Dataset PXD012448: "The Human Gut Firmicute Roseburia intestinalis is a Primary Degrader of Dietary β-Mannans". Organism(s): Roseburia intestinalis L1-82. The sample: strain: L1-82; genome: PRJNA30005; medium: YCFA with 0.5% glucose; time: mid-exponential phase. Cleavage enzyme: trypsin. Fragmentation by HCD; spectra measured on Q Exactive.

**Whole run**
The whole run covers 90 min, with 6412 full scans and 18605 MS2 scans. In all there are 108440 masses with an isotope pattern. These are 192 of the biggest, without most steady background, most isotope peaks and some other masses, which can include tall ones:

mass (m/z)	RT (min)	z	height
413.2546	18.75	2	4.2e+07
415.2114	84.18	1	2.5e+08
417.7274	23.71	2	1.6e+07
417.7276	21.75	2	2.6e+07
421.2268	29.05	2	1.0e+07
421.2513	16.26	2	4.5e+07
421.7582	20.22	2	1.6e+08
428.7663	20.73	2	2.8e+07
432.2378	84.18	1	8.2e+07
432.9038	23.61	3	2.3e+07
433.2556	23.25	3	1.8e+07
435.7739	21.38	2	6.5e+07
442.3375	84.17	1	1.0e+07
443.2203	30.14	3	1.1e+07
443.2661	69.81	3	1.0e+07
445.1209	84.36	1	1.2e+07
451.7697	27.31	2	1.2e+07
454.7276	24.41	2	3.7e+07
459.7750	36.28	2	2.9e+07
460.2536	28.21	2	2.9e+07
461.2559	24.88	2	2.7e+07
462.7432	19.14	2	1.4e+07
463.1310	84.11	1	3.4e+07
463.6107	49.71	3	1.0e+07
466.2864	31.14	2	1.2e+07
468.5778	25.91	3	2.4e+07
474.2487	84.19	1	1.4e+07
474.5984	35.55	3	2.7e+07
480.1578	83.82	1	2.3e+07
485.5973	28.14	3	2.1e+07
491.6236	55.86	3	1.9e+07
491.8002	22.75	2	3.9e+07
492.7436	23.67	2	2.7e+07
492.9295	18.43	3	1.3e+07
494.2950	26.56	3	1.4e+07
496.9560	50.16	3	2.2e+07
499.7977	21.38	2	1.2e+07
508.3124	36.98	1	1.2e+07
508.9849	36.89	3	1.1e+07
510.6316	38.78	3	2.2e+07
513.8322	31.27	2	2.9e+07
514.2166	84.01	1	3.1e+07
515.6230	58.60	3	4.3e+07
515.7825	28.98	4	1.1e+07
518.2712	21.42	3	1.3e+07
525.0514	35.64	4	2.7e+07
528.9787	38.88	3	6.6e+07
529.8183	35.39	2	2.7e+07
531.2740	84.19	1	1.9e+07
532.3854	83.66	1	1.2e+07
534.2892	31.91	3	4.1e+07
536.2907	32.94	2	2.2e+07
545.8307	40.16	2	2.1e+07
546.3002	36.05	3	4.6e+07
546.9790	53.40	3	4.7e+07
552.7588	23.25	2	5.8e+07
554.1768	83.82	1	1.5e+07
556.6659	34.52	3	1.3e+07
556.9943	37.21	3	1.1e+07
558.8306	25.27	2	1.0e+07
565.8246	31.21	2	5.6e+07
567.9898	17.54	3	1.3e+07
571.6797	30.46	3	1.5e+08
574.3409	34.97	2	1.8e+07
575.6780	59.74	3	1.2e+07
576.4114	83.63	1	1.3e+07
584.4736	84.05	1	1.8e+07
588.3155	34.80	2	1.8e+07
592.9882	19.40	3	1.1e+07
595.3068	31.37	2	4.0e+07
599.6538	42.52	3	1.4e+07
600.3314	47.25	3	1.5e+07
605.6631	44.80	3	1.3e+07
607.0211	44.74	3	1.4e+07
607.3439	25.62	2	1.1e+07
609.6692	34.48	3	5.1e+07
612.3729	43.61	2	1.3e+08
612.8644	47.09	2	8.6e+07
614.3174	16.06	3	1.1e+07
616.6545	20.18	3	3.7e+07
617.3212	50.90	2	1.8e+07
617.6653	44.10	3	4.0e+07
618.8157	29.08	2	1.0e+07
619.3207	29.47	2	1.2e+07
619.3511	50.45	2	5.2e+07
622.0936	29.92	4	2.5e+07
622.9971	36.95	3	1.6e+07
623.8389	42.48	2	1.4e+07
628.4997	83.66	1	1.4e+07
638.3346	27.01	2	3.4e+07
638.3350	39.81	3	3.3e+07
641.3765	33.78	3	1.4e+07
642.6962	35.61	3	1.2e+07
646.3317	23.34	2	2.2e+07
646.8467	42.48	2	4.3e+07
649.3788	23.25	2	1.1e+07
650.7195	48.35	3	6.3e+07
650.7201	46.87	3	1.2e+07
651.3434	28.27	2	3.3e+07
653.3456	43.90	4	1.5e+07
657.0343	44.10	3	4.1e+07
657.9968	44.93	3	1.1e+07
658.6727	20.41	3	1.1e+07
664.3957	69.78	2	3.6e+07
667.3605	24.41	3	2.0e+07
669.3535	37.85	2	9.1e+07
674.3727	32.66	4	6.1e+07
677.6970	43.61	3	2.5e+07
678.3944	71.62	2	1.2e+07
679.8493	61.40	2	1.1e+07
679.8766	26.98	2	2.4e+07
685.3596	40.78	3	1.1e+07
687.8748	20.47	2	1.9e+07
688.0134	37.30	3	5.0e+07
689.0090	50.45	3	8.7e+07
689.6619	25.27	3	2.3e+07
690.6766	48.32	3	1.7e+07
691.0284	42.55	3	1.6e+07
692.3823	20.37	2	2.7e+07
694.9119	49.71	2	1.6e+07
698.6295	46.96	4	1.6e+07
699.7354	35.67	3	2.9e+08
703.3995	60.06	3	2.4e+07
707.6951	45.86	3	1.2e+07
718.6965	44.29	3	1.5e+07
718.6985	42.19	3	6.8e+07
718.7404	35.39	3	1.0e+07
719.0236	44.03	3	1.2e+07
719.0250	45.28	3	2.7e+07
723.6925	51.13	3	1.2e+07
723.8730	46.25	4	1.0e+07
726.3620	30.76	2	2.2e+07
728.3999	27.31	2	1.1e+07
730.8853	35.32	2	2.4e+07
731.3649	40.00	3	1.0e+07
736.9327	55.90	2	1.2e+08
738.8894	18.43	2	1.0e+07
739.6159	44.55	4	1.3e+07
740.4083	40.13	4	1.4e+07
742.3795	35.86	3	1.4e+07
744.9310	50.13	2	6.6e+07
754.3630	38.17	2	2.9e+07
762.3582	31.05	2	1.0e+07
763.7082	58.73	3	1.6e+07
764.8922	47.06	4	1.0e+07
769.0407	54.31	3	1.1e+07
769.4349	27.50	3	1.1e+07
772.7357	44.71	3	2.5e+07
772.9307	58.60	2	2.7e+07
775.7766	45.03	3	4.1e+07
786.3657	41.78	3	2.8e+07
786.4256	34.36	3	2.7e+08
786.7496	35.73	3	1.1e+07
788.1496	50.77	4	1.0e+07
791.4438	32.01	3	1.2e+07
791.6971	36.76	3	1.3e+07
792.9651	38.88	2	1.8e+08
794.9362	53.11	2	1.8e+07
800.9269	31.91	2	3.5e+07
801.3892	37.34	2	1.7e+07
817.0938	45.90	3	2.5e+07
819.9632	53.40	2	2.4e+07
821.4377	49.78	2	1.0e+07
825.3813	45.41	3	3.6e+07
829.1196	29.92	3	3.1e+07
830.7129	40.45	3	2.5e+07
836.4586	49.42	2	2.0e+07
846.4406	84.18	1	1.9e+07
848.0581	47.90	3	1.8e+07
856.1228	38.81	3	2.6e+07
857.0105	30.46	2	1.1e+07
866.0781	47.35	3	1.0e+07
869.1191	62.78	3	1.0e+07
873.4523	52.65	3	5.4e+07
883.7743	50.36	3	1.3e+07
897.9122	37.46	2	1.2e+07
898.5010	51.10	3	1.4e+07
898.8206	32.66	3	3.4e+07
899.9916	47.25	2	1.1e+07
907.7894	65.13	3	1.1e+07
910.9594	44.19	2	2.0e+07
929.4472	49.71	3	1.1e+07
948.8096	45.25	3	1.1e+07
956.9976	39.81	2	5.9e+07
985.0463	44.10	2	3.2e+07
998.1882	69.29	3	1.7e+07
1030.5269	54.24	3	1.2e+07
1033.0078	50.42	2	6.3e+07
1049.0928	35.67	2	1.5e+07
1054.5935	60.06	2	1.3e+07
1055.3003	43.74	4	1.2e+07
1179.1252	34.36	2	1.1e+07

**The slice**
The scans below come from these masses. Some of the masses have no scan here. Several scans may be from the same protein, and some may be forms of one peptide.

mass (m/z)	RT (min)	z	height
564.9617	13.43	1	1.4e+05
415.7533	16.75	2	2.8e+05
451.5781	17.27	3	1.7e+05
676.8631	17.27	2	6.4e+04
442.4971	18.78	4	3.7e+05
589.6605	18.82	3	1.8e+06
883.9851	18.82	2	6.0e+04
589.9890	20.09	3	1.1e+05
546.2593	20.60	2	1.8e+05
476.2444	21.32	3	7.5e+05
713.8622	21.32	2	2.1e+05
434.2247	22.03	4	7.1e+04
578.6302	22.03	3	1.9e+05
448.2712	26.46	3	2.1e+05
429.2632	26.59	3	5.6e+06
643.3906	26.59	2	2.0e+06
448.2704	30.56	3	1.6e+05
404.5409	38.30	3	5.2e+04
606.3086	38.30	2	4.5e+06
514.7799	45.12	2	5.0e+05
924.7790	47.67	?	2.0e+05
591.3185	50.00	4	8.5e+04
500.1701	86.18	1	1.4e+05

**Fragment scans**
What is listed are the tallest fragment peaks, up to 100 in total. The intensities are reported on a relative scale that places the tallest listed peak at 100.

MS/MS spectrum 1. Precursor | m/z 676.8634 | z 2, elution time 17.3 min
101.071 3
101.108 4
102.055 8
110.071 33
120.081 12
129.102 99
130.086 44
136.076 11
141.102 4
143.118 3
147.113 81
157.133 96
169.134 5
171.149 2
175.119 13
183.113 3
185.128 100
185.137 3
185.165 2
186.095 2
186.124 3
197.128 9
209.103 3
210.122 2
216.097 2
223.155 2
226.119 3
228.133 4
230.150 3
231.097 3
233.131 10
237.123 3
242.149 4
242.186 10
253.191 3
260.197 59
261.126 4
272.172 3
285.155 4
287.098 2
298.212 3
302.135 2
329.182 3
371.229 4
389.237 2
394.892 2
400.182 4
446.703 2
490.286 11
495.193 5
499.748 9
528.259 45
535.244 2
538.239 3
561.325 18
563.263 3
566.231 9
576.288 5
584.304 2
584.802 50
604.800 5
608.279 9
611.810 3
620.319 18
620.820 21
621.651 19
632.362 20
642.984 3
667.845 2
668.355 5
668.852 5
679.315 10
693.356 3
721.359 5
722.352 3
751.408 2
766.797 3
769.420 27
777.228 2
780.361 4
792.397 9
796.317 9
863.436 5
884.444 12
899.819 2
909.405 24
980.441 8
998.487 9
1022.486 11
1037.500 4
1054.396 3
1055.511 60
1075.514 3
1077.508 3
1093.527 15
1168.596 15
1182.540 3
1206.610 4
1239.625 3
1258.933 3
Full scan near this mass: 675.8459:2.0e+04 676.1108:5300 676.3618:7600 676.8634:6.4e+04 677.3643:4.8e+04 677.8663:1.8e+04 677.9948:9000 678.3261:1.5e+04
Annotation: [(147.11, "y1 +K"), (260.20, "y2 +L"), (389.24, "y3 +E"), (490.29, "y4 +T"), (561.33, "y5 +A"), (632.36, "y6 +A"), (769.42, "y7 +H"), (884.44, "y8 +D"), (998.49, "y9 +N"), (499.75, "y9++"), (1055.51, "y10 +G"), (528.26, "y10++"), (1168.60, "y11 +I"), (584.80, "y11++"), (1239.63, "y12 +A"), (620.32, "y12++"), (185.13, "b2 +IA"), (298.21, "b3 +I"), (584.30, "b6 +GND"), (721.36, "b7 +H"), (792.40, "b8 +A"), (863.44, "b9 +A"), (1093.53, "b11 +TE"), (1206.61, "b12 +L"), (129.10, "y1-H2O"), (130.09, "y1-NH3"), (242.19, "y2-H2O"), (371.23, "y3-H2O"), (751.41, "y7-H2O"), (1037.50, "y10-H2O"), (576.29, "y11-NH3++"), (611.81, "y12-NH3++"), (1075.51, "b11-H2O"), (157.13, "a2"), (209.10, "int(HA)"), (231.10, "int(TE)"), (242.15, "int(AIG)"), (285.16, "int(IGN)"), (287.10, "int(GND)"), (302.14, "int(ATE)"), (400.18, "int(IGND)"), (101.11, "imm K"), (102.06, "imm E"), (110.07, "imm H"), (620.82, "y12++ M+1")]
Top hit: IAIGNDHAATELK
Reliability: near certain, 99%
From: Ribose-5-phosphate isomerase B (rpiB, C7GF79)

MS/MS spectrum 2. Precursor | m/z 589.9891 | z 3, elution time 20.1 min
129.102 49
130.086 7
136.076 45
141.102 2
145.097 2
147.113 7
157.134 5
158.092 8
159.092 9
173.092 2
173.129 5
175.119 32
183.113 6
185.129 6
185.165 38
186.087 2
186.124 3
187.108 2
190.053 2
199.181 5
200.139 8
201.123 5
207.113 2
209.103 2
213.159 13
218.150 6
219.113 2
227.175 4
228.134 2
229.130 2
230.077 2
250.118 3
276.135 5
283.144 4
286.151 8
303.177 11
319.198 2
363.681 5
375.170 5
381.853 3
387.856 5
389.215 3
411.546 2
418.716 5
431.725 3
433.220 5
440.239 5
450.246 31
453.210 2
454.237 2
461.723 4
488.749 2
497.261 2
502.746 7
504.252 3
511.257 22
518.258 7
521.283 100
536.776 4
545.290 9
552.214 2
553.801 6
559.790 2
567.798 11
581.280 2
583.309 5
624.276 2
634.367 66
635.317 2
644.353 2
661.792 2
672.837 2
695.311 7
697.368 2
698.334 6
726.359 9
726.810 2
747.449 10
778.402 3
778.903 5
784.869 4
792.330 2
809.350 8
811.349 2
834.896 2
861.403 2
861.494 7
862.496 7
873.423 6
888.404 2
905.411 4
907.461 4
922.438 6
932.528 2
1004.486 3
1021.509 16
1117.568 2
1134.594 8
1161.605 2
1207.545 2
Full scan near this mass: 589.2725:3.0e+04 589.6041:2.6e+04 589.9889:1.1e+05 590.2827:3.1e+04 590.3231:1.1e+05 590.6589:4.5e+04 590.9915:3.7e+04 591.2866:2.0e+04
Annotation: [(175.12, "y1 +R"), (303.18, "y3 +GA"), (450.25, "y4 +F"), (521.28, "y5 +A"), (634.37, "y6 +I"), (747.45, "y7 +I"), (861.49, "y8 +N"), (932.53, "y9 +A"), (1161.61, "y11 +N[+0.9840]N"), (778.40, "y14++ +KEH"), (213.16, "b2 +LV"), (418.72, "b7++"), (907.46, "b8 +A"), (454.24, "b8++"), (1021.51, "b9 +N"), (511.26, "b9++"), (1134.59, "b10 +I"), (567.80, "b10++"), (158.09, "y1-NH3"), (229.13, "y2-NH3"), (286.15, "y3-NH3"), (433.22, "y4-NH3"), (504.25, "y5-NH3"), (1004.49, "b9-NH3"), (502.75, "b9-NH3++"), (1117.57, "b10-NH3"), (185.17, "a2"), (157.13, "int(IA-CO)"), (185.13, "int(IA)"), (186.09, "int(NA)"), (199.18, "int(II-CO)"), (200.14, "int(NI-CO)"), (219.11, "int(AF)"), (227.18, "int(II)"), (228.13, "int(NI)"), (230.08, "int(N[+0.9840]N)"), (276.14, "int(AFG)"), (389.22, "int(IAFG)"), (862.50, "y8 M+1")]
Top hit: LVKEHN[+0.9840]NANIIAFGAR
Reliability: toss-up, 60%
Alternatives: LVKEHNN[+0.9840]ANIIAFGAR [long shot, 35%]
From: Ribose-5-phosphate isomerase B (rpiB, C7GF79)

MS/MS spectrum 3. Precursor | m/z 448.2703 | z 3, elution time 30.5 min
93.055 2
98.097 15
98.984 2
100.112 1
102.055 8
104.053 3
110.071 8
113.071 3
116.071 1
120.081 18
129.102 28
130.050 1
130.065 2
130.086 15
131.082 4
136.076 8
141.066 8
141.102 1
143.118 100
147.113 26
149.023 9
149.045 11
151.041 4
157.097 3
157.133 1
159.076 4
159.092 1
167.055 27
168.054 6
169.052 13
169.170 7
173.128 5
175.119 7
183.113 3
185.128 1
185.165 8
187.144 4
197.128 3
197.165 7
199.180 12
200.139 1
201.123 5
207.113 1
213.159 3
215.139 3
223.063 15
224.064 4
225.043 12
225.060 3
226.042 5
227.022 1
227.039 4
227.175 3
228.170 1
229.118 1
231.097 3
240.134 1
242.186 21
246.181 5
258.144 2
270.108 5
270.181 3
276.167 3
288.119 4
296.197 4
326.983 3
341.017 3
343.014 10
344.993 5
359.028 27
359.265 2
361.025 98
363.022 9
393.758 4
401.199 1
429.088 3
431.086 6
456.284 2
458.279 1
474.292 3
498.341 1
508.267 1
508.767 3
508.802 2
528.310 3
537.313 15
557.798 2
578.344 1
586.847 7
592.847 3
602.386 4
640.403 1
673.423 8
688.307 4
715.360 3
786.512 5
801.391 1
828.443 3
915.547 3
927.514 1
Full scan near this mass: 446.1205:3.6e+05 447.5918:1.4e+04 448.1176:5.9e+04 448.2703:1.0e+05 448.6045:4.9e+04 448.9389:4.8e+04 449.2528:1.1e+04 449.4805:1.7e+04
Annotation: [(147.11, "y1 +K"), (246.18, "y2 +V"), (359.27, "y3 +I"), (474.29, "y4 +D"), (602.39, "y5 +K"), (673.42, "y6 +A"), (786.51, "y7 +L"), (393.76, "y7++"), (915.55, "y8 +E"), (458.28, "y8++"), (508.80, "y9++ +T"), (537.31, "y10++ +G"), (586.85, "y11++ +V"), (270.18, "b2 +[+57.0215]-IV"), (129.10, "y1-H2O"), (130.09, "y1-NH3"), (228.17, "y2-H2O"), (456.28, "y4-H2O"), (528.31, "y10-H2O++"), (143.12, "a1"), (242.19, "a2"), (240.13, "int(VGT-H2O)"), (258.14, "int(VGT)"), (270.11, "int(GTE-H2O)"), (288.12, "int(GTE)"), (102.06, "imm E")]
Top hit: [+57.0215]-IVGTELAKDIVK
Reliability: very likely, 85%
From: Ribose-5-phosphate isomerase B (rpiB, C7GF79)

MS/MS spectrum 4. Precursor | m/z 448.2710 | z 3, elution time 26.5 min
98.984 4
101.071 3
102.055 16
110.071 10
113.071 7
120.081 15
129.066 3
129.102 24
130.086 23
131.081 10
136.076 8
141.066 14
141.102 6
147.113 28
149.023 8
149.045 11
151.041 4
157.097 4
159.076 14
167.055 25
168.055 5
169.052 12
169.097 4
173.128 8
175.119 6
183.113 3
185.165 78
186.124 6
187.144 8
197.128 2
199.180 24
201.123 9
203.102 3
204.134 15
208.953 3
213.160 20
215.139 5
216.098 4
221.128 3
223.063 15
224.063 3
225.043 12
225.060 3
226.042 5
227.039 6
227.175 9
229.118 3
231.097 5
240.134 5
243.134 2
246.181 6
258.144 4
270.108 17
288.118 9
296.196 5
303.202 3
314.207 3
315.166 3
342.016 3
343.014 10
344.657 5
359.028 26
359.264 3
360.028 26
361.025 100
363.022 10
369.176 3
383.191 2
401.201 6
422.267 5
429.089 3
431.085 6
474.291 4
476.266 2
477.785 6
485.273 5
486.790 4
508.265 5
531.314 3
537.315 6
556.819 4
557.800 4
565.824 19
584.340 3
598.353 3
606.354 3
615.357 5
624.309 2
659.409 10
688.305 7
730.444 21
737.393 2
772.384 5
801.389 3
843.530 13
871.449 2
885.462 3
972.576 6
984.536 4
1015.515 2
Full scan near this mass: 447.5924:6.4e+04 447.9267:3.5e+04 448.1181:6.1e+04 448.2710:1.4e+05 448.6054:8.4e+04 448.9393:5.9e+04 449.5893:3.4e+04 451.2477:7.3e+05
The same precursor as scan 3, but 4 min earlier. A modification may sit on another residue here, which would move the fragments between the two sites. The peaks in common include scan 3's y1, y2, y3 and y4.
Annotation: [(147.11, "y1 +K"), (246.18, "y2 +V"), (359.26, "y3 +I"), (474.29, "y4 +D"), (659.41, "y5 +K[+57.0215]"), (730.44, "y6 +A"), (843.53, "y7 +L"), (422.27, "y7++"), (972.58, "y8 +E"), (486.79, "y8++"), (537.32, "y9++ +T"), (565.82, "y10++ +G"), (615.36, "y11++ +V"), (213.16, "b2 +IV"), (984.54, "b9"), (129.10, "y1-H2O"), (130.09, "y1-NH3"), (477.79, "y8-H2O++"), (556.82, "y10-H2O++"), (606.35, "y11-H2O++"), (185.17, "a2"), (240.13, "int(VGT-H2O)"), (258.14, "int(VGT)"), (270.11, "int(GTE-H2O)"), (288.12, "int(GTE)"), (401.20, "int(GTEL)"), (485.27, "int(LAK[+57.0215]D)"), (102.06, "imm E")]
Top hit: IVGTELAK[+57.0215]DIVK
Reliability: likely, 65%
Alternatives: IVGTELAKD[+57.0215]IVK [long shot, 5%]
From: Ribose-5-phosphate isomerase B (rpiB, C7GF79), if the peptide is right

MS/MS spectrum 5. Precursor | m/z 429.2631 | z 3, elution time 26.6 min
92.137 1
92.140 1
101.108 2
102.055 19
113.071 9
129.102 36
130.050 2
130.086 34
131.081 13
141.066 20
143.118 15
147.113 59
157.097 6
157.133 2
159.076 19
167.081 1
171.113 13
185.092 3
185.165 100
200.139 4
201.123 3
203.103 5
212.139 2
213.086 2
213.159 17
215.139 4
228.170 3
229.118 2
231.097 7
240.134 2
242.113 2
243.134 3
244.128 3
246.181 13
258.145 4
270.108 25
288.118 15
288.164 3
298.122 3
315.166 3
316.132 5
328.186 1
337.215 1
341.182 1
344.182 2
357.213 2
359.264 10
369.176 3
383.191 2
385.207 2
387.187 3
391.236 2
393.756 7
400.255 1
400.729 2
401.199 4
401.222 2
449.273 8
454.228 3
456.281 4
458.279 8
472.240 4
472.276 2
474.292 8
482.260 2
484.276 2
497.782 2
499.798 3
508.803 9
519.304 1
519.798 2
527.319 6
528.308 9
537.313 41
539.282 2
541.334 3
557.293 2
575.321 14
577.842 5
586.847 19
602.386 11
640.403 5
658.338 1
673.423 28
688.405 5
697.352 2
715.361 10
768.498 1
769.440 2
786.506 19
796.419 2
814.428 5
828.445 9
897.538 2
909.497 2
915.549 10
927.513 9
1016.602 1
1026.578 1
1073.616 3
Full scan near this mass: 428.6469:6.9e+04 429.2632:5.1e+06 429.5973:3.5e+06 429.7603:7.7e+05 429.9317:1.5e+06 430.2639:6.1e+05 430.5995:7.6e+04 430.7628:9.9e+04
Relative to scan 3, the neutral mass is about 57.02 Da lighter. Recurring here: scan 3's y6, y7, y7++, y8, y8++, y9++, y10++ and y11++. Shifted by that mass: scan 3's b2 to 213.16.
Annotation: [(147.11, "y1 +K"), (246.18, "y2 +V"), (359.26, "y3 +I"), (474.29, "y4 +D"), (602.39, "y5 +K"), (673.42, "y6 +A"), (337.22, "y6++"), (786.51, "y7 +L"), (393.76, "y7++"), (915.55, "y8 +E"), (458.28, "y8++"), (1016.60, "y9 +T"), (508.80, "y9++"), (1073.62, "y10 +G"), (537.31, "y10++"), (586.85, "y11++ +V"), (213.16, "b2 +IV"), (927.51, "b9"), (129.10, "y1-H2O"), (130.09, "y1-NH3"), (228.17, "y2-H2O"), (456.28, "y4-H2O"), (768.50, "y7-H2O"), (897.54, "y8-H2O"), (449.27, "y8-H2O++"), (499.80, "y9-H2O++"), (528.31, "y10-H2O++"), (577.84, "y11-H2O++"), (482.26, "b5-H2O"), (909.50, "b9-H2O"), (185.17, "a2"), (131.08, "int(GT-CO)"), (141.07, "int(GT-H2O)"), (157.10, "int(VG)"), (159.08, "int(GT)"), (200.14, "int(AK)"), (201.12, "int(DI-CO)"), (203.10, "int(TE-CO)"), (213.09, "int(TE-H2O)"), (215.14, "int(EL-CO)"), (229.12, "int(DI)"), (231.10, "int(TE)"), (240.13, "int(VGT-H2O)"), (243.13, "int(EL)"), (244.13, "int(KD)"), (258.15, "int(VGT)"), (270.11, "int(GTE-H2O)"), (288.12, "int(GTE)"), (315.17, "int(AKD)"), (328.19, "int(DIV)"), (344.18, "int(TEL)"), (357.21, "int(KDI)"), (387.19, "int(VGTE)"), (401.20, "int(GTEL)"), (101.11, "imm K"), (102.06, "imm E")]
Top hit: IVGTELAKDIVK
Reliability: near certain, 99%
From: Ribose-5-phosphate isomerase B (rpiB, C7GF79)

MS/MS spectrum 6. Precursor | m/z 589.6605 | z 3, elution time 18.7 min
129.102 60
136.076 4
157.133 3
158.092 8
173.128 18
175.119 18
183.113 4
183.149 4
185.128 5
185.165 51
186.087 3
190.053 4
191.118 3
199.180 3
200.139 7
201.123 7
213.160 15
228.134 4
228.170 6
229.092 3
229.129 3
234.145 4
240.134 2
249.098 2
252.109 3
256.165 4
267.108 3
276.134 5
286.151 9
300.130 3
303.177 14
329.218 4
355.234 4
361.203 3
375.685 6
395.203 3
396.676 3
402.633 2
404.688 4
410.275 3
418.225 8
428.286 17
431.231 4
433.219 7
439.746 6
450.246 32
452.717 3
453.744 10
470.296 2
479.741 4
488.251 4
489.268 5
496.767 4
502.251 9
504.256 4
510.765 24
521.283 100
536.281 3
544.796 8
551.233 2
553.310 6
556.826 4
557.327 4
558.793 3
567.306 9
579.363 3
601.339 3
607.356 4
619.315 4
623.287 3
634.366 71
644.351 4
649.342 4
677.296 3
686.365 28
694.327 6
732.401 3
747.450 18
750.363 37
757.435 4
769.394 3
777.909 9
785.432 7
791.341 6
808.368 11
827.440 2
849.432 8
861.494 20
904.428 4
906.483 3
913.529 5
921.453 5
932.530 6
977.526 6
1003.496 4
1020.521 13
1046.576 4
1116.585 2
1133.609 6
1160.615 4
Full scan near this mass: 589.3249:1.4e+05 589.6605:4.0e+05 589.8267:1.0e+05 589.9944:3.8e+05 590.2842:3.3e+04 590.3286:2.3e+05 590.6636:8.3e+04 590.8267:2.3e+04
Annotation: [(175.12, "y1 +R"), (303.18, "y3 +GA"), (450.25, "y4 +F"), (521.28, "y5 +A"), (634.37, "y6 +I"), (747.45, "y7 +I"), (861.49, "y8 +N"), (932.53, "y9 +A"), (1046.58, "y10 +N"), (1160.62, "y11 +N"), (649.34, "y12++ +H"), (777.91, "y14++ +KE"), (827.44, "y15++ +V"), (213.16, "b2 +LV"), (470.30, "b4 +KE"), (607.36, "b5 +H"), (361.20, "b6++ +N"), (418.23, "b7++ +N"), (906.48, "b8 +A"), (453.74, "b8++"), (1020.52, "b9 +N"), (510.77, "b9++"), (1133.61, "b10 +I"), (567.31, "b10++"), (158.09, "y1-NH3"), (229.13, "y2-NH3"), (286.15, "y3-NH3"), (433.22, "y4-NH3"), (504.26, "y5-NH3"), (769.39, "y14-NH3++"), (1003.50, "b9-NH3"), (502.25, "b9-NH3++"), (1116.59, "b10-NH3"), (558.79, "b10-NH3++"), (185.17, "a2"), (579.36, "a5"), (157.13, "int(IA-CO)"), (185.13, "int(IA)"), (186.09, "int(NA)"), (200.14, "int(NI-CO)"), (228.13, "int(NI)"), (228.17, "int(VK)"), (229.09, "int(NN)"), (249.10, "int(EH-H2O)"), (252.11, "int(HN)"), (267.11, "int(EH)"), (276.13, "int(AFG)"), (300.13, "int(NNA)"), (395.20, "int(KEH)")]
Top hit: LVKEHNNANIIAFGAR
Reliability: near certain, 99%
From: Ribose-5-phosphate isomerase B (rpiB, C7GF79)

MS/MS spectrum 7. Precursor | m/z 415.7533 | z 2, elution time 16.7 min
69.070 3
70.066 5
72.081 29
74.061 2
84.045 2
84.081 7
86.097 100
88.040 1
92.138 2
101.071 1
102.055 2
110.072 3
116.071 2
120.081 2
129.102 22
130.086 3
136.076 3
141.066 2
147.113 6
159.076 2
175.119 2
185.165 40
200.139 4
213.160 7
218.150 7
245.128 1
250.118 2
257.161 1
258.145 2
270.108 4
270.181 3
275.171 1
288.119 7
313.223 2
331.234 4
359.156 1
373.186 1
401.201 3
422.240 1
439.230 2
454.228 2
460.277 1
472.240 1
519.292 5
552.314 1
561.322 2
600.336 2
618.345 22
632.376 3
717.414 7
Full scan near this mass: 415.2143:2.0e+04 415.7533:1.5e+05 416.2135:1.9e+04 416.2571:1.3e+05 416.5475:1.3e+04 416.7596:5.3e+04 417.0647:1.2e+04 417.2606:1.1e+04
Relative to scan 5, this peptide measures about 455.28 Da lighter. The peaks in common include that scan's b2 and y1. Shifted by that mass: that scan's y6 to 218.15 (y2 here), y7 to 331.23 (y3 here), y8 to 460.28 (y4 here), y9 to 561.32 (y5 here), y10 to 618.35 (y6 here).
Annotation: [(147.11, "y1 +K"), (218.15, "y2 +A"), (331.23, "y3 +L"), (460.28, "y4 +E"), (561.32, "y5 +T"), (618.35, "y6 +G"), (717.41, "y7 +V"), (213.16, "b2 +IV"), (270.18, "b3 +G"), (129.10, "y1-H2O"), (130.09, "y1-NH3"), (200.14, "y2-H2O"), (313.22, "y3-H2O"), (600.34, "y6-H2O"), (185.17, "a2"), (141.07, "int(GT-H2O)"), (159.08, "int(GT)"), (258.15, "int(VGT)"), (270.11, "int(GTE-H2O)"), (288.12, "int(GTE)"), (401.20, "int(GTEL)"), (72.08, "imm V"), (74.06, "imm T"), (84.05, "imm E-H2O"), (84.08, "imm K-NH3"), (86.10, "imm L/I"), (102.06, "imm E")]
Top hit: IVGTELAK
Reliability: near certain, 99%
From: Ribose-5-phosphate isomerase B (rpiB, C7GF79)

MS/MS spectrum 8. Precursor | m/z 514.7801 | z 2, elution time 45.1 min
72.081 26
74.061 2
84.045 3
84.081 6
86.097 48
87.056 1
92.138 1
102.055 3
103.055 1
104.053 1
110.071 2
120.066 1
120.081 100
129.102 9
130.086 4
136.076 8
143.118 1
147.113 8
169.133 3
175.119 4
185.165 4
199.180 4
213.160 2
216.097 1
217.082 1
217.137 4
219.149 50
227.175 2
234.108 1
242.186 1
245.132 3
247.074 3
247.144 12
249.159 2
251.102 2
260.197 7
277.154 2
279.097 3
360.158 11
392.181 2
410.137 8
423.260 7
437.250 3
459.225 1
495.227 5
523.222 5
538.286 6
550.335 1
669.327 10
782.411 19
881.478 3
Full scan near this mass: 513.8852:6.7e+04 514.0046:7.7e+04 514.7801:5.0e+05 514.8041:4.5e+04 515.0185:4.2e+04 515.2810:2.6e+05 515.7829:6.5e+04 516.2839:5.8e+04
Annotation: [(147.11, "y1 +K"), (260.20, "y2 +L"), (423.26, "y3 +Y"), (538.29, "y4 +D"), (669.33, "y5 +M"), (782.41, "y6 +I"), (881.48, "y7 +V"), (247.14, "b2 +FV"), (129.10, "y1-H2O"), (130.09, "y1-NH3"), (242.19, "y2-H2O"), (219.15, "a2"), (185.17, "int(VI-CO)"), (213.16, "int(VI)"), (217.14, "int(IM-CO)"), (245.13, "int(IM)"), (247.07, "int(MD)"), (249.16, "int(YL-CO)"), (251.10, "int(DY-CO)"), (277.15, "int(YL)"), (279.10, "int(DY)"), (360.16, "int(IMD)"), (392.18, "int(DYL)"), (410.14, "int(MDY)"), (459.23, "int(VIMD)"), (523.22, "int(IMDY)"), (72.08, "imm V"), (84.08, "imm K-NH3"), (86.10, "imm L/I"), (104.05, "imm M"), (120.08, "imm F"), (136.08, "imm Y")]
Top hit: FVIMDYLK
Reliability: near certain, 99%
From: Ribose-5-phosphate isomerase B (rpiB, C7GF79)

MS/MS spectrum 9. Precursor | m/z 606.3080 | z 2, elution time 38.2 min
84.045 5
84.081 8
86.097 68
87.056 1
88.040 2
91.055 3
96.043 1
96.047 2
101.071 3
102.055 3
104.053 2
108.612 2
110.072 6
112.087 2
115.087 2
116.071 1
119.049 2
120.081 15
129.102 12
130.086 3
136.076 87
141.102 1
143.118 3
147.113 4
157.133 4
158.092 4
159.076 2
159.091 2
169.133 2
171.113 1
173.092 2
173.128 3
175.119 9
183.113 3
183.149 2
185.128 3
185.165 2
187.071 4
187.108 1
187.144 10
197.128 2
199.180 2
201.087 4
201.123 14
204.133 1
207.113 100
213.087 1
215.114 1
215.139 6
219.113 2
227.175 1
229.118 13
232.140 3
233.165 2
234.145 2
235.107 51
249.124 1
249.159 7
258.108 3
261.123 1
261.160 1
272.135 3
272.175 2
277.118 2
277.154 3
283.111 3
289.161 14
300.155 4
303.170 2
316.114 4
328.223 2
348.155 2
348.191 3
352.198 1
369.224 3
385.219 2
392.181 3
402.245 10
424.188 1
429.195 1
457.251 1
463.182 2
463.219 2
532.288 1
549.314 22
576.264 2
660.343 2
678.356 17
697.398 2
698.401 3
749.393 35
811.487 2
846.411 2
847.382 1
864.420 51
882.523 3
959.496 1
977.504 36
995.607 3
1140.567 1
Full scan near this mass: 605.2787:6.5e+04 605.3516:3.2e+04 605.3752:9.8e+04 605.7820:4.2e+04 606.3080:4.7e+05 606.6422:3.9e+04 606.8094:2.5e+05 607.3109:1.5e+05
Annotation: [(175.12, "y1 +R"), (232.14, "y2 +G"), (289.16, "y3 +G"), (402.25, "y4 +L"), (549.31, "y5 +F"), (678.36, "y6 +E"), (749.39, "y7 +A"), (864.42, "y8 +D"), (977.50, "y9 +L"), (1140.57, "y10 +Y"), (235.11, "b2 +AY"), (348.19, "b3 +L"), (463.22, "b4 +D"), (158.09, "y1-NH3"), (215.11, "y2-NH3"), (272.14, "y3-NH3"), (385.22, "y4-NH3"), (532.29, "y5-NH3"), (660.34, "y6-H2O"), (846.41, "y8-H2O"), (959.50, "y9-H2O"), (207.11, "a2"), (143.12, "int(LG-CO)"), (159.08, "int(DA-CO)"), (171.11, "int(LG)"), (173.09, "int(AE-CO)"), (187.07, "int(DA)"), (201.09, "int(AE)"), (201.12, "int(LD-CO)"), (229.12, "int(LD)"), (233.17, "int(FL-CO)"), (249.12, "int(EF-CO)"), (249.16, "int(YL-CO)"), (261.16, "int(FL)"), (277.12, "int(EF)"), (277.15, "int(YL)"), (300.16, "int(LDA)"), (316.11, "int(DAE)"), (348.16, "int(AEF)"), (392.18, "int(YLD)"), (429.20, "int(LDAE)"), (463.18, "int(DAEF)"), (84.05, "imm E-H2O"), (86.10, "imm L/I"), (88.04, "imm D"), (102.06, "imm E"), (112.09, "imm R-NH3"), (120.08, "imm F"), (136.08, "imm Y")]
Top hit: AYLDAEFLGGR
Reliability: near certain, 99%
From: Ribose-5-phosphate isomerase B (rpiB, C7GF79)

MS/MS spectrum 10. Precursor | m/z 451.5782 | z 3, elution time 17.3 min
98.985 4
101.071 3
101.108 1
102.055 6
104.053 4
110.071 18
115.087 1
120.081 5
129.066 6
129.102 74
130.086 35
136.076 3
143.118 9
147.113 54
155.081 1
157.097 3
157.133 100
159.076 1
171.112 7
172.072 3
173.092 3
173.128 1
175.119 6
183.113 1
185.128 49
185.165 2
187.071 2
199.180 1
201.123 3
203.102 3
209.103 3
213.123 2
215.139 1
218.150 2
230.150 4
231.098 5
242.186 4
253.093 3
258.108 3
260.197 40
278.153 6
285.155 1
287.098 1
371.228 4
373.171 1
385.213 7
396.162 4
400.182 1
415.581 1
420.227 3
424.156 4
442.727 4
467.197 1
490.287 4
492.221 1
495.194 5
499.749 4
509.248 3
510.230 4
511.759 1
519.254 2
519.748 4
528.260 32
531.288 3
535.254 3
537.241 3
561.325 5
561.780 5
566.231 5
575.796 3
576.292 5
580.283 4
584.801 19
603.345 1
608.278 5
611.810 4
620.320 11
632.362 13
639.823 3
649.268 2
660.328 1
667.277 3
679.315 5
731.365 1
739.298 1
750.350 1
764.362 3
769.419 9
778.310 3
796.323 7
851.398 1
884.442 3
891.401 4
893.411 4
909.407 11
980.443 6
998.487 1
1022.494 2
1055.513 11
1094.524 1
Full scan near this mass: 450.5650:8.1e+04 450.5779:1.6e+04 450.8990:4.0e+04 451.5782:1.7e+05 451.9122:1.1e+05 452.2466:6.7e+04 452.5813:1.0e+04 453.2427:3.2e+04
Same neutral mass as scan 1, in a different charge state and at about the same time. Shared peaks include scan 1's y7, y8, y9, y9++, y10, y10++, y11++ and y12++.
Annotation: [(147.11, "y1 +K"), (260.20, "y2 +L"), (490.29, "y4 +TE"), (561.33, "y5 +A"), (632.36, "y6 +A"), (769.42, "y7 +H"), (385.21, "y7++"), (884.44, "y8 +D"), (442.73, "y8++"), (998.49, "y9 +N"), (499.75, "y9++"), (1055.51, "y10 +G"), (528.26, "y10++"), (584.80, "y11++ +I"), (620.32, "y12++ +A"), (185.13, "b2 +IA"), (129.10, "y1-H2O"), (130.09, "y1-NH3"), (242.19, "y2-H2O"), (371.23, "y3-H2O"), (519.25, "y10-H2O++"), (519.75, "y10-NH3++"), (575.80, "y11-H2O++"), (576.29, "y11-NH3++"), (611.81, "y12-NH3++"), (157.13, "a2"), (143.12, "int(IG-CO)"), (155.08, "int(AT-H2O)"), (171.11, "int(IG)"), (172.07, "int(GN)"), (173.09, "int(AT)"), (203.10, "int(TE-CO)"), (209.10, "int(HA)"), (231.10, "int(TE)"), (253.09, "int(DH)"), (285.16, "int(IGN)"), (287.10, "int(GND)"), (373.17, "int(AATE)"), (400.18, "int(IGND)"), (424.16, "int(GNDH)"), (101.11, "imm K"), (102.06, "imm E"), (110.07, "imm H")]
Top hit: IAIGNDHAATELK
Reliability: near certain, 99%
From: Ribose-5-phosphate isomerase B (rpiB, C7GF79)

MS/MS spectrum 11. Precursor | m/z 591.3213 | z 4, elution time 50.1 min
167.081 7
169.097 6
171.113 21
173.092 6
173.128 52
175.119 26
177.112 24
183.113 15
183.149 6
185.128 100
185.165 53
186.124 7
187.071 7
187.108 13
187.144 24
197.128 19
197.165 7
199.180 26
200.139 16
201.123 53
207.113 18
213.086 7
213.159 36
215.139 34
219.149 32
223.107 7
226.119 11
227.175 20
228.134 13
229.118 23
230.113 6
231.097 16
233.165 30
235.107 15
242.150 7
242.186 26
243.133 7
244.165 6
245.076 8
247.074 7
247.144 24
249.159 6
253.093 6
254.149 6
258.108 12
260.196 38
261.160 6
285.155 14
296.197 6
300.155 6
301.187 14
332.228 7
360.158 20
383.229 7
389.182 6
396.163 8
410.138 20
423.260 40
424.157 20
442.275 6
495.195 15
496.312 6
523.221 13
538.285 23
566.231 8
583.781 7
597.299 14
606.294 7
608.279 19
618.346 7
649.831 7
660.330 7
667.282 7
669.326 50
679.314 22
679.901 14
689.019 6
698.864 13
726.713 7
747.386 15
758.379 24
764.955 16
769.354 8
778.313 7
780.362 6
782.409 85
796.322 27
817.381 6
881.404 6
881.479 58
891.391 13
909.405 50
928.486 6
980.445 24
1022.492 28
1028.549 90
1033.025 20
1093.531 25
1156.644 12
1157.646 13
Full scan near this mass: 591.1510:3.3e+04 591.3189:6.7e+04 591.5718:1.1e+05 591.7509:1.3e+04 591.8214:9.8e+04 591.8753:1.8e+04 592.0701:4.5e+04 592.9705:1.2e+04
Compared with scan 10, this peptide measures about 1009.54 Da heavier. Shared peaks include that scan's b2 and y2. Shifted by that mass, divided by the ion's charge: scan 10's y1 to 1156.64 (y9 here), y10++ to 1033.03 (y18++ here).
Annotation: [(260.20, "y2 +LK"), (423.26, "y3 +Y"), (538.29, "y4 +D"), (669.33, "y5 +M"), (782.41, "y6 +I"), (881.48, "y7 +V"), (1028.55, "y8 +F"), (1156.64, "y9 +K"), (1033.03, "y18++"), (689.02, "y18+++"), (726.71, "y19+++ +I"), (185.13, "b2 +IA"), (1093.53, "b11"), (242.19, "y2-H2O"), (242.15, "int(AIG)"), (285.16, "int(IGN)"), (360.16, "int(IMD)"), (410.14, "int(MDY)"), (424.16, "int(GNDH)"), (523.22, "int(IMDY)"), (1157.65, "y9 M+1")]
Top hit: IAIGNDHAATELKFVIMDYLK
Reliability: near certain, 99%
From: Ribose-5-phosphate isomerase B (rpiB, C7GF79)

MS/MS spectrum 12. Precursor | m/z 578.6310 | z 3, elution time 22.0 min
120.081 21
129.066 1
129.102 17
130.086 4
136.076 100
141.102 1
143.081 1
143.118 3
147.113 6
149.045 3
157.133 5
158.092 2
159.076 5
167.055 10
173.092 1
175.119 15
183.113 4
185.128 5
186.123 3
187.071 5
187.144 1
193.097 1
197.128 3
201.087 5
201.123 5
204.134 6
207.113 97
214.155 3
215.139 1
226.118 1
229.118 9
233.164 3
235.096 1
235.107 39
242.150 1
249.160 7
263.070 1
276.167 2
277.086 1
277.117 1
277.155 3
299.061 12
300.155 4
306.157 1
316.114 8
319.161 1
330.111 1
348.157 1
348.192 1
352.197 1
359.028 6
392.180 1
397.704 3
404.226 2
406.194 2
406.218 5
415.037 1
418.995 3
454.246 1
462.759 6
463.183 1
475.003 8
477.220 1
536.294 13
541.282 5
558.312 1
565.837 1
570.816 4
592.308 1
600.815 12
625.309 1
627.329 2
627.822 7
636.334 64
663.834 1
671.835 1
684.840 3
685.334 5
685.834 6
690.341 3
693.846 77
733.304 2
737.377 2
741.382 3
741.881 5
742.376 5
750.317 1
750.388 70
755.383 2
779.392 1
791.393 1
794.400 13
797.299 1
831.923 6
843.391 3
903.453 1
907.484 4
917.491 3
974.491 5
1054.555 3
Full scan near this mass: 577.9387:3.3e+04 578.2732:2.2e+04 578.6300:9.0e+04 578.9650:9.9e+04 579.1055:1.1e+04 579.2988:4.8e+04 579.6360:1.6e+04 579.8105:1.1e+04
Relative to scan 9, the neutral mass is about 522.27 Da heavier. Recurring here: that scan's b2, b3 and y1.
Annotation: [(175.12, "y1 +R"), (276.17, "y2 +T"), (404.23, "y3 +Q"), (541.28, "y4 +H"), (406.22, "y7++ +GGR"), (462.76, "y8++ +L"), (536.29, "y9++ +F"), (600.82, "y10++ +E"), (636.33, "y11++ +A"), (693.85, "y12++ +D"), (750.39, "y13++ +L"), (831.92, "y14++ +Y"), (235.11, "b2 +AY"), (348.19, "b3 +L"), (158.09, "y1-NH3"), (737.38, "y6-NH3"), (794.40, "y7-NH3"), (397.70, "y7-NH3++"), (907.48, "y8-NH3"), (454.25, "y8-NH3++"), (1054.56, "y9-NH3"), (627.33, "y11-H2O++"), (627.82, "y11-NH3++"), (684.84, "y12-H2O++"), (685.33, "y12-NH3++"), (741.38, "y13-H2O++"), (741.88, "y13-NH3++"), (207.11, "a2"), (159.08, "int(DA-CO)"), (173.09, "int(AE-CO)"), (187.07, "int(DA)"), (201.09, "int(AE)"), (201.12, "int(LD-CO)"), (229.12, "int(LD)"), (249.16, "int(YL-CO)"), (277.12, "int(EF)"), (277.16, "int(YL)"), (300.16, "int(LDA)"), (316.11, "int(DAE)"), (348.16, "int(AEF)"), (392.18, "int(YLD)"), (463.18, "int(DAEF)"), (120.08, "imm F"), (136.08, "imm Y"), (685.83, "y12-NH3++ M+1"), (742.38, "y13-NH3++ M+1")]
Top hit: AYLDAEFLGGRHQTR
Reliability: near certain, 99%
From: Ribose-5-phosphate isomerase B (rpiB, C7GF79)

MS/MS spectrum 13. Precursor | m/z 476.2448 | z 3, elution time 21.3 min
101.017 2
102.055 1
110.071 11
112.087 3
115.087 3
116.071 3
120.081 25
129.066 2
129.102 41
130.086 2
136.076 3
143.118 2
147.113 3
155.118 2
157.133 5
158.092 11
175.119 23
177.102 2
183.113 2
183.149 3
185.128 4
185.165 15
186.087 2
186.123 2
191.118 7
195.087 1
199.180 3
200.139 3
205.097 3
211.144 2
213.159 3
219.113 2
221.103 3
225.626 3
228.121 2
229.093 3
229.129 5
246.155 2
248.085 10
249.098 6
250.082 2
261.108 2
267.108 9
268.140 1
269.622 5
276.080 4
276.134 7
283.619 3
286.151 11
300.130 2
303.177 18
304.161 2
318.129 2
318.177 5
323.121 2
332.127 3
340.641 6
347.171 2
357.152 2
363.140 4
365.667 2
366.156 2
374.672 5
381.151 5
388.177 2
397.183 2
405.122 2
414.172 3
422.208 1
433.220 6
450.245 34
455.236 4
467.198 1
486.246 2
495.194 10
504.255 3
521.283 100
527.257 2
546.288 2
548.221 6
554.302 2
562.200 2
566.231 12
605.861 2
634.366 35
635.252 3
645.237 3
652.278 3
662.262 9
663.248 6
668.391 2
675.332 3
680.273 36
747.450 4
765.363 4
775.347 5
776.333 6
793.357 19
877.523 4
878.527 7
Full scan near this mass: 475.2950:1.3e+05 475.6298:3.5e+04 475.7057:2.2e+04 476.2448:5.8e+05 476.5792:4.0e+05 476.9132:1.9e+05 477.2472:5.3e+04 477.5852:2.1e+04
Compared with scan 6, the neutral mass is about 340.25 Da lighter. Recurring here: that scan's y1, y3, y4, y5, y6 and y7. Shifted by that mass, divided by the ion's charge: that scan's b5 to 267.11 (b2 here), b8 to 566.23 (b5 here), b8++ to 283.62 (b5++ here), b9 to 680.27 (b6 here), b9++ to 340.64 (b6++ here).
Annotation: [(175.12, "y1 +R"), (246.16, "y2 +A"), (303.18, "y3 +G"), (450.25, "y4 +F"), (225.63, "y4++"), (521.28, "y5 +A"), (634.37, "y6 +I"), (747.45, "y7 +I"), (267.11, "b2 +EH"), (381.15, "b3 +N"), (495.19, "b4 +N"), (566.23, "b5 +A"), (283.62, "b5++"), (680.27, "b6 +N"), (340.64, "b6++"), (793.36, "b7 +I"), (397.18, "b7++"), (158.09, "y1-NH3"), (229.13, "y2-NH3"), (286.15, "y3-NH3"), (433.22, "y4-NH3"), (504.26, "y5-NH3"), (249.10, "b2-H2O"), (363.14, "b3-H2O"), (548.22, "b5-H2O"), (662.26, "b6-H2O"), (663.25, "b6-NH3"), (332.13, "b6-NH3++"), (775.35, "b7-H2O"), (776.33, "b7-NH3"), (388.18, "b7-H2O++"), (102.06, "a1"), (467.20, "a4"), (652.28, "a6"), (765.36, "a7"), (129.07, "int(GA)"), (157.13, "int(IA-CO)"), (177.10, "int(FG-CO)"), (185.13, "int(IA)"), (186.09, "int(NA)"), (191.12, "int(AF-CO)"), (205.10, "int(FG)"), (219.11, "int(AF)"), (229.09, "int(NN)"), (276.13, "int(AFG)"), (300.13, "int(NNA)"), (347.17, "int(AFGA)"), (414.17, "int(NNAN)"), (110.07, "imm H"), (112.09, "imm R-NH3"), (120.08, "imm F")]
Top hit: EHNNANIIAFGAR
Reliability: near certain, 99%
From: Ribose-5-phosphate isomerase B (rpiB, C7GF79)

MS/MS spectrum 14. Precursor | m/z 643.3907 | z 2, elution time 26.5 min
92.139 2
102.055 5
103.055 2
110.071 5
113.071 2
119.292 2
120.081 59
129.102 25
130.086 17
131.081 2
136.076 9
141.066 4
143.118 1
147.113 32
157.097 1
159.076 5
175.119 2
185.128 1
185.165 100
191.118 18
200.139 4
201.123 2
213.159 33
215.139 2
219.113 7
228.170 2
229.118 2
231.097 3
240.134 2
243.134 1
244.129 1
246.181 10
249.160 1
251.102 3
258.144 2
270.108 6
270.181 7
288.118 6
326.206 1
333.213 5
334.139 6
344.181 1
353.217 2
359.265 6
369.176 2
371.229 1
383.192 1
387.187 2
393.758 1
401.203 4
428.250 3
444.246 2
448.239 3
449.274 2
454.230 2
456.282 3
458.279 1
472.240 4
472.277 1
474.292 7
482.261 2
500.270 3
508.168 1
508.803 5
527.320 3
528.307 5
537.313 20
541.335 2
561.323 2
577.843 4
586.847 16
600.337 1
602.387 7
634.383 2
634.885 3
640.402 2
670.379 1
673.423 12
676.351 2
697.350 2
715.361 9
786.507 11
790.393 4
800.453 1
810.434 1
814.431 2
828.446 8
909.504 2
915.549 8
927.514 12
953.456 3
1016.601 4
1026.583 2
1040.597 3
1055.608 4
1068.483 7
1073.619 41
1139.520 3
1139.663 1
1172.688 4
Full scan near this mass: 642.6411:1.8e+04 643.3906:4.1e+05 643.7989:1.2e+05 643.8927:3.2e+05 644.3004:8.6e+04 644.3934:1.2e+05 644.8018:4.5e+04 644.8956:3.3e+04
The same neutral mass as scan 5, in a different charge state and at about the same time. Shared peaks include that scan's y7++, y8, y8++, y9, y9++, y10, y10++ and y11++.
Annotation: [(147.11, "y1 +K"), (246.18, "y2 +V"), (359.27, "y3 +I"), (474.29, "y4 +D"), (602.39, "y5 +K"), (673.42, "y6 +A"), (786.51, "y7 +L"), (393.76, "y7++"), (915.55, "y8 +E"), (458.28, "y8++"), (1016.60, "y9 +T"), (508.80, "y9++"), (1073.62, "y10 +G"), (537.31, "y10++"), (1172.69, "y11 +V"), (586.85, "y11++"), (213.16, "b2 +IV"), (270.18, "b3 +G"), (371.23, "b4 +T"), (500.27, "b5 +E"), (927.51, "b9"), (1040.60, "b10 +I"), (1139.66, "b11 +V"), (129.10, "y1-H2O"), (130.09, "y1-NH3"), (228.17, "y2-H2O"), (456.28, "y4-H2O"), (449.27, "y8-H2O++"), (1055.61, "y10-H2O"), (528.31, "y10-H2O++"), (577.84, "y11-H2O++"), (353.22, "b4-H2O"), (482.26, "b5-H2O"), (909.50, "b9-H2O"), (185.17, "a2"), (472.28, "a5"), (634.38, "precursor-H2O++"), (131.08, "int(GT-CO)"), (141.07, "int(GT-H2O)"), (157.10, "int(VG)"), (159.08, "int(GT)"), (185.13, "int(LA)"), (200.14, "int(AK)"), (201.12, "int(DI-CO)"), (215.14, "int(EL-CO)"), (229.12, "int(DI)"), (231.10, "int(TE)"), (240.13, "int(VGT-H2O)"), (243.13, "int(EL)"), (244.13, "int(KD)"), (258.14, "int(VGT)"), (270.11, "int(GTE-H2O)"), (288.12, "int(GTE)"), (344.18, "int(TEL)"), (387.19, "int(VGTE)"), (401.20, "int(GTEL)"), (428.25, "int(LAKD)"), (102.06, "imm E"), (634.89, "precursor-H2O++ M+1")]
Top hit: IVGTELAKDIVK
Reliability: near certain, 99%
From: Ribose-5-phosphate isomerase B (rpiB, C7GF79)
Further peaks fit a co-eluting peptide: FADYNDLDSVK/2 at m/z 643.80, with b2 219.11, y3 333.21, b3 334.14, y4 448.24, y5 561.32, y6 676.35, y7 790.39, y8 953.46, y9 1068.48, y10 1139.52

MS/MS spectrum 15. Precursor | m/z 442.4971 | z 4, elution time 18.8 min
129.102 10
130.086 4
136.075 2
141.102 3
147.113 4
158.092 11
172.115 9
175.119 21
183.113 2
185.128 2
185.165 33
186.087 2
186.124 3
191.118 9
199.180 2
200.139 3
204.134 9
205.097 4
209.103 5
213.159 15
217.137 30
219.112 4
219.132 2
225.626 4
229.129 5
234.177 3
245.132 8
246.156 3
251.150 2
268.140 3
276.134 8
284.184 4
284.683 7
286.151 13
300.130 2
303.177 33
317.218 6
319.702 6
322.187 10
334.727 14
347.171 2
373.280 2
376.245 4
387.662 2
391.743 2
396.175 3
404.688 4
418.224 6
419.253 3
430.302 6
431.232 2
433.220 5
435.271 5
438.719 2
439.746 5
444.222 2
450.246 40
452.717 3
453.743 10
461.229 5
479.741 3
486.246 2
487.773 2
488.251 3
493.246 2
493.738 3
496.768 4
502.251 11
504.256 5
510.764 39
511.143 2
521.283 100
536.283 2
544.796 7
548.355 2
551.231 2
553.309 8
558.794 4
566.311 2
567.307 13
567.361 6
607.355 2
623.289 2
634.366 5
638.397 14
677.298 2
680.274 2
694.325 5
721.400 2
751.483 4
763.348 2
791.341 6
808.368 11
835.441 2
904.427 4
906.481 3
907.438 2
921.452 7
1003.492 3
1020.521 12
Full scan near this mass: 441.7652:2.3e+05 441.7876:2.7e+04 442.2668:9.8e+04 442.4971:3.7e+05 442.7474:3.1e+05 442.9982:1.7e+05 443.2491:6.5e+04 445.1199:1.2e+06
The same neutral mass as scan 6, in a different charge state and at about the same time. Shared peaks include scan 6's b9, b9++, b10++, y1, y3, y4, y5 and y6.
Annotation: [(175.12, "y1 +R"), (246.16, "y2 +A"), (303.18, "y3 +G"), (450.25, "y4 +F"), (225.63, "y4++"), (521.28, "y5 +A"), (634.37, "y6 +I"), (213.16, "b2 +LV"), (607.36, "b5 +KEH"), (721.40, "b6 +N"), (835.44, "b7 +N"), (418.22, "b7++"), (906.48, "b8 +A"), (453.74, "b8++"), (1020.52, "b9 +N"), (510.76, "b9++"), (567.31, "b10++ +I"), (158.09, "y1-NH3"), (229.13, "y2-NH3"), (286.15, "y3-NH3"), (433.22, "y4-NH3"), (504.26, "y5-NH3"), (1003.49, "b9-NH3"), (502.25, "b9-NH3++"), (558.79, "b10-NH3++"), (185.17, "a2"), (185.13, "int(IA)"), (186.09, "int(NA)"), (191.12, "int(AF-CO)"), (205.10, "int(FG)"), (219.11, "int(AF)"), (276.13, "int(AFG)"), (300.13, "int(NNA)"), (347.17, "int(AFGA)")]
Top hit: LVKEHNNANIIAFGAR
Reliability: near certain, 99%
From: Ribose-5-phosphate isomerase B (rpiB, C7GF79)

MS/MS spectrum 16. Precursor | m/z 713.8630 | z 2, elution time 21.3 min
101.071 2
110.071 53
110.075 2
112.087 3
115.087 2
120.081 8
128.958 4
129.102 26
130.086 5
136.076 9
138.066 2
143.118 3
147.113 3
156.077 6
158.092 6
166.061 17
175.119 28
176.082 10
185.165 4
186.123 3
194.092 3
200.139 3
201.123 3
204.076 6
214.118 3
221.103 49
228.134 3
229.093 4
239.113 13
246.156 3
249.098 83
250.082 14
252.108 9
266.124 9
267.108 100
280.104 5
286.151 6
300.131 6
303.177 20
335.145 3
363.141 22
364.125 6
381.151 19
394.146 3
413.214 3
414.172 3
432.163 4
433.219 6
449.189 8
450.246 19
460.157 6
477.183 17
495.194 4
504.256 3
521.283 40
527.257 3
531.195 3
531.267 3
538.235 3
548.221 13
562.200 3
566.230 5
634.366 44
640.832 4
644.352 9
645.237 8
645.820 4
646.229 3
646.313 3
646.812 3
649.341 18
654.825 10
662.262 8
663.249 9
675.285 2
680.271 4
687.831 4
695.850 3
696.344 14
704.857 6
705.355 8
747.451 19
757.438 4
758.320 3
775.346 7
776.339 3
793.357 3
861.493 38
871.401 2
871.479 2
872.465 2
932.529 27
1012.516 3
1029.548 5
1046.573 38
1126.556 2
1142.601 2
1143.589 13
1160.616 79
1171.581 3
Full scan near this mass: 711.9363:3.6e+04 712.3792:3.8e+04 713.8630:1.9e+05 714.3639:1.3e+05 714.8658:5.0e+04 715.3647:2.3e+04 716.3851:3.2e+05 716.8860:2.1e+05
Same neutral mass as scan 13, in a different charge state and at about the same time. Shared peaks include that scan's b7, y1, y2, y3, y4, y5, y6 and y7.
Annotation: [(175.12, "y1 +R"), (246.16, "y2 +A"), (303.18, "y3 +G"), (450.25, "y4 +F"), (521.28, "y5 +A"), (634.37, "y6 +I"), (747.45, "y7 +I"), (861.49, "y8 +N"), (932.53, "y9 +A"), (1046.57, "y10 +N"), (1160.62, "y11 +N"), (649.34, "y12++ +H"), (267.11, "b2 +EH"), (381.15, "b3 +N"), (495.19, "b4 +N"), (566.23, "b5 +A"), (680.27, "b6 +N"), (793.36, "b7 +I"), (158.09, "y1-NH3"), (286.15, "y3-NH3"), (433.22, "y4-NH3"), (504.26, "y5-NH3"), (1029.55, "y10-NH3"), (1143.59, "y11-NH3"), (640.83, "y12-NH3++"), (249.10, "b2-H2O"), (363.14, "b3-H2O"), (364.13, "b3-NH3"), (477.18, "b4-H2O"), (548.22, "b5-H2O"), (662.26, "b6-H2O"), (663.25, "b6-NH3"), (775.35, "b7-H2O"), (776.34, "b7-NH3"), (239.11, "a2"), (538.24, "a5"), (704.86, "precursor-H2O++"), (705.36, "precursor-NH3++"), (200.14, "int(NI-CO)"), (228.13, "int(NI)"), (229.09, "int(NN)"), (252.11, "int(HN)"), (300.13, "int(NNA)"), (413.21, "int(NANI)"), (414.17, "int(NNAN)"), (110.07, "imm H"), (112.09, "imm R-NH3"), (120.08, "imm F")]
Top hit: EHNNANIIAFGAR
Reliability: near certain, 99%
From: Ribose-5-phosphate isomerase B (rpiB, C7GF79)

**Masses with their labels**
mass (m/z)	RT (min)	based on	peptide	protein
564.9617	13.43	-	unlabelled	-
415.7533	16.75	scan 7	IVGTELAK	rpiB
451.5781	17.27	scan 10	IAIGNDHAATELK	rpiB
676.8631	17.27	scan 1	IAIGNDHAATELK	rpiB
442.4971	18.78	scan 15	LVKEHNNANIIAFGAR	rpiB
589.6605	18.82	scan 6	LVKEHNNANIIAFGAR	rpiB
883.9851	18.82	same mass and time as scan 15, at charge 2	LVKEHNNANIIAFGAR	rpiB
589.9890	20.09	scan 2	LVKEHN[+0.9840]NANIIAFGAR (site uncertain)	rpiB
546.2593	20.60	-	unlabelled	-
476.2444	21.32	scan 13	EHNNANIIAFGAR	rpiB
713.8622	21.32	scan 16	EHNNANIIAFGAR	rpiB
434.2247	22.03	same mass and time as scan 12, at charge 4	AYLDAEFLGGRHQTR	rpiB
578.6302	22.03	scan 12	AYLDAEFLGGRHQTR	rpiB
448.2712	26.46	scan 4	IVGTELAK[+57.0215]DIVK (uncertain)	rpiB, if the peptide is right
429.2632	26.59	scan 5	IVGTELAKDIVK	rpiB
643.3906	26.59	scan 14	IVGTELAKDIVK	rpiB
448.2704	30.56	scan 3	[+57.0215]-IVGTELAKDIVK	rpiB
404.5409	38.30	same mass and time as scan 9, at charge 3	AYLDAEFLGGR	rpiB
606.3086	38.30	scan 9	AYLDAEFLGGR	rpiB
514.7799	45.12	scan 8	FVIMDYLK	rpiB
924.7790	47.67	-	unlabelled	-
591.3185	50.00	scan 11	IAIGNDHAATELKFVIMDYLK	rpiB
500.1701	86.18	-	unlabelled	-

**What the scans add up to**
- Scans 1, 2, 3, 5, 6, 7, 8, 9, 10, 11, 12, 13, 14, 15 and 16: 9 peptides of Ribose-5-phosphate isomerase B (rpiB, C7GF79). These scans cover residues 7-27 and 98-140 of its 152 residues. Scan 4 may belong here too.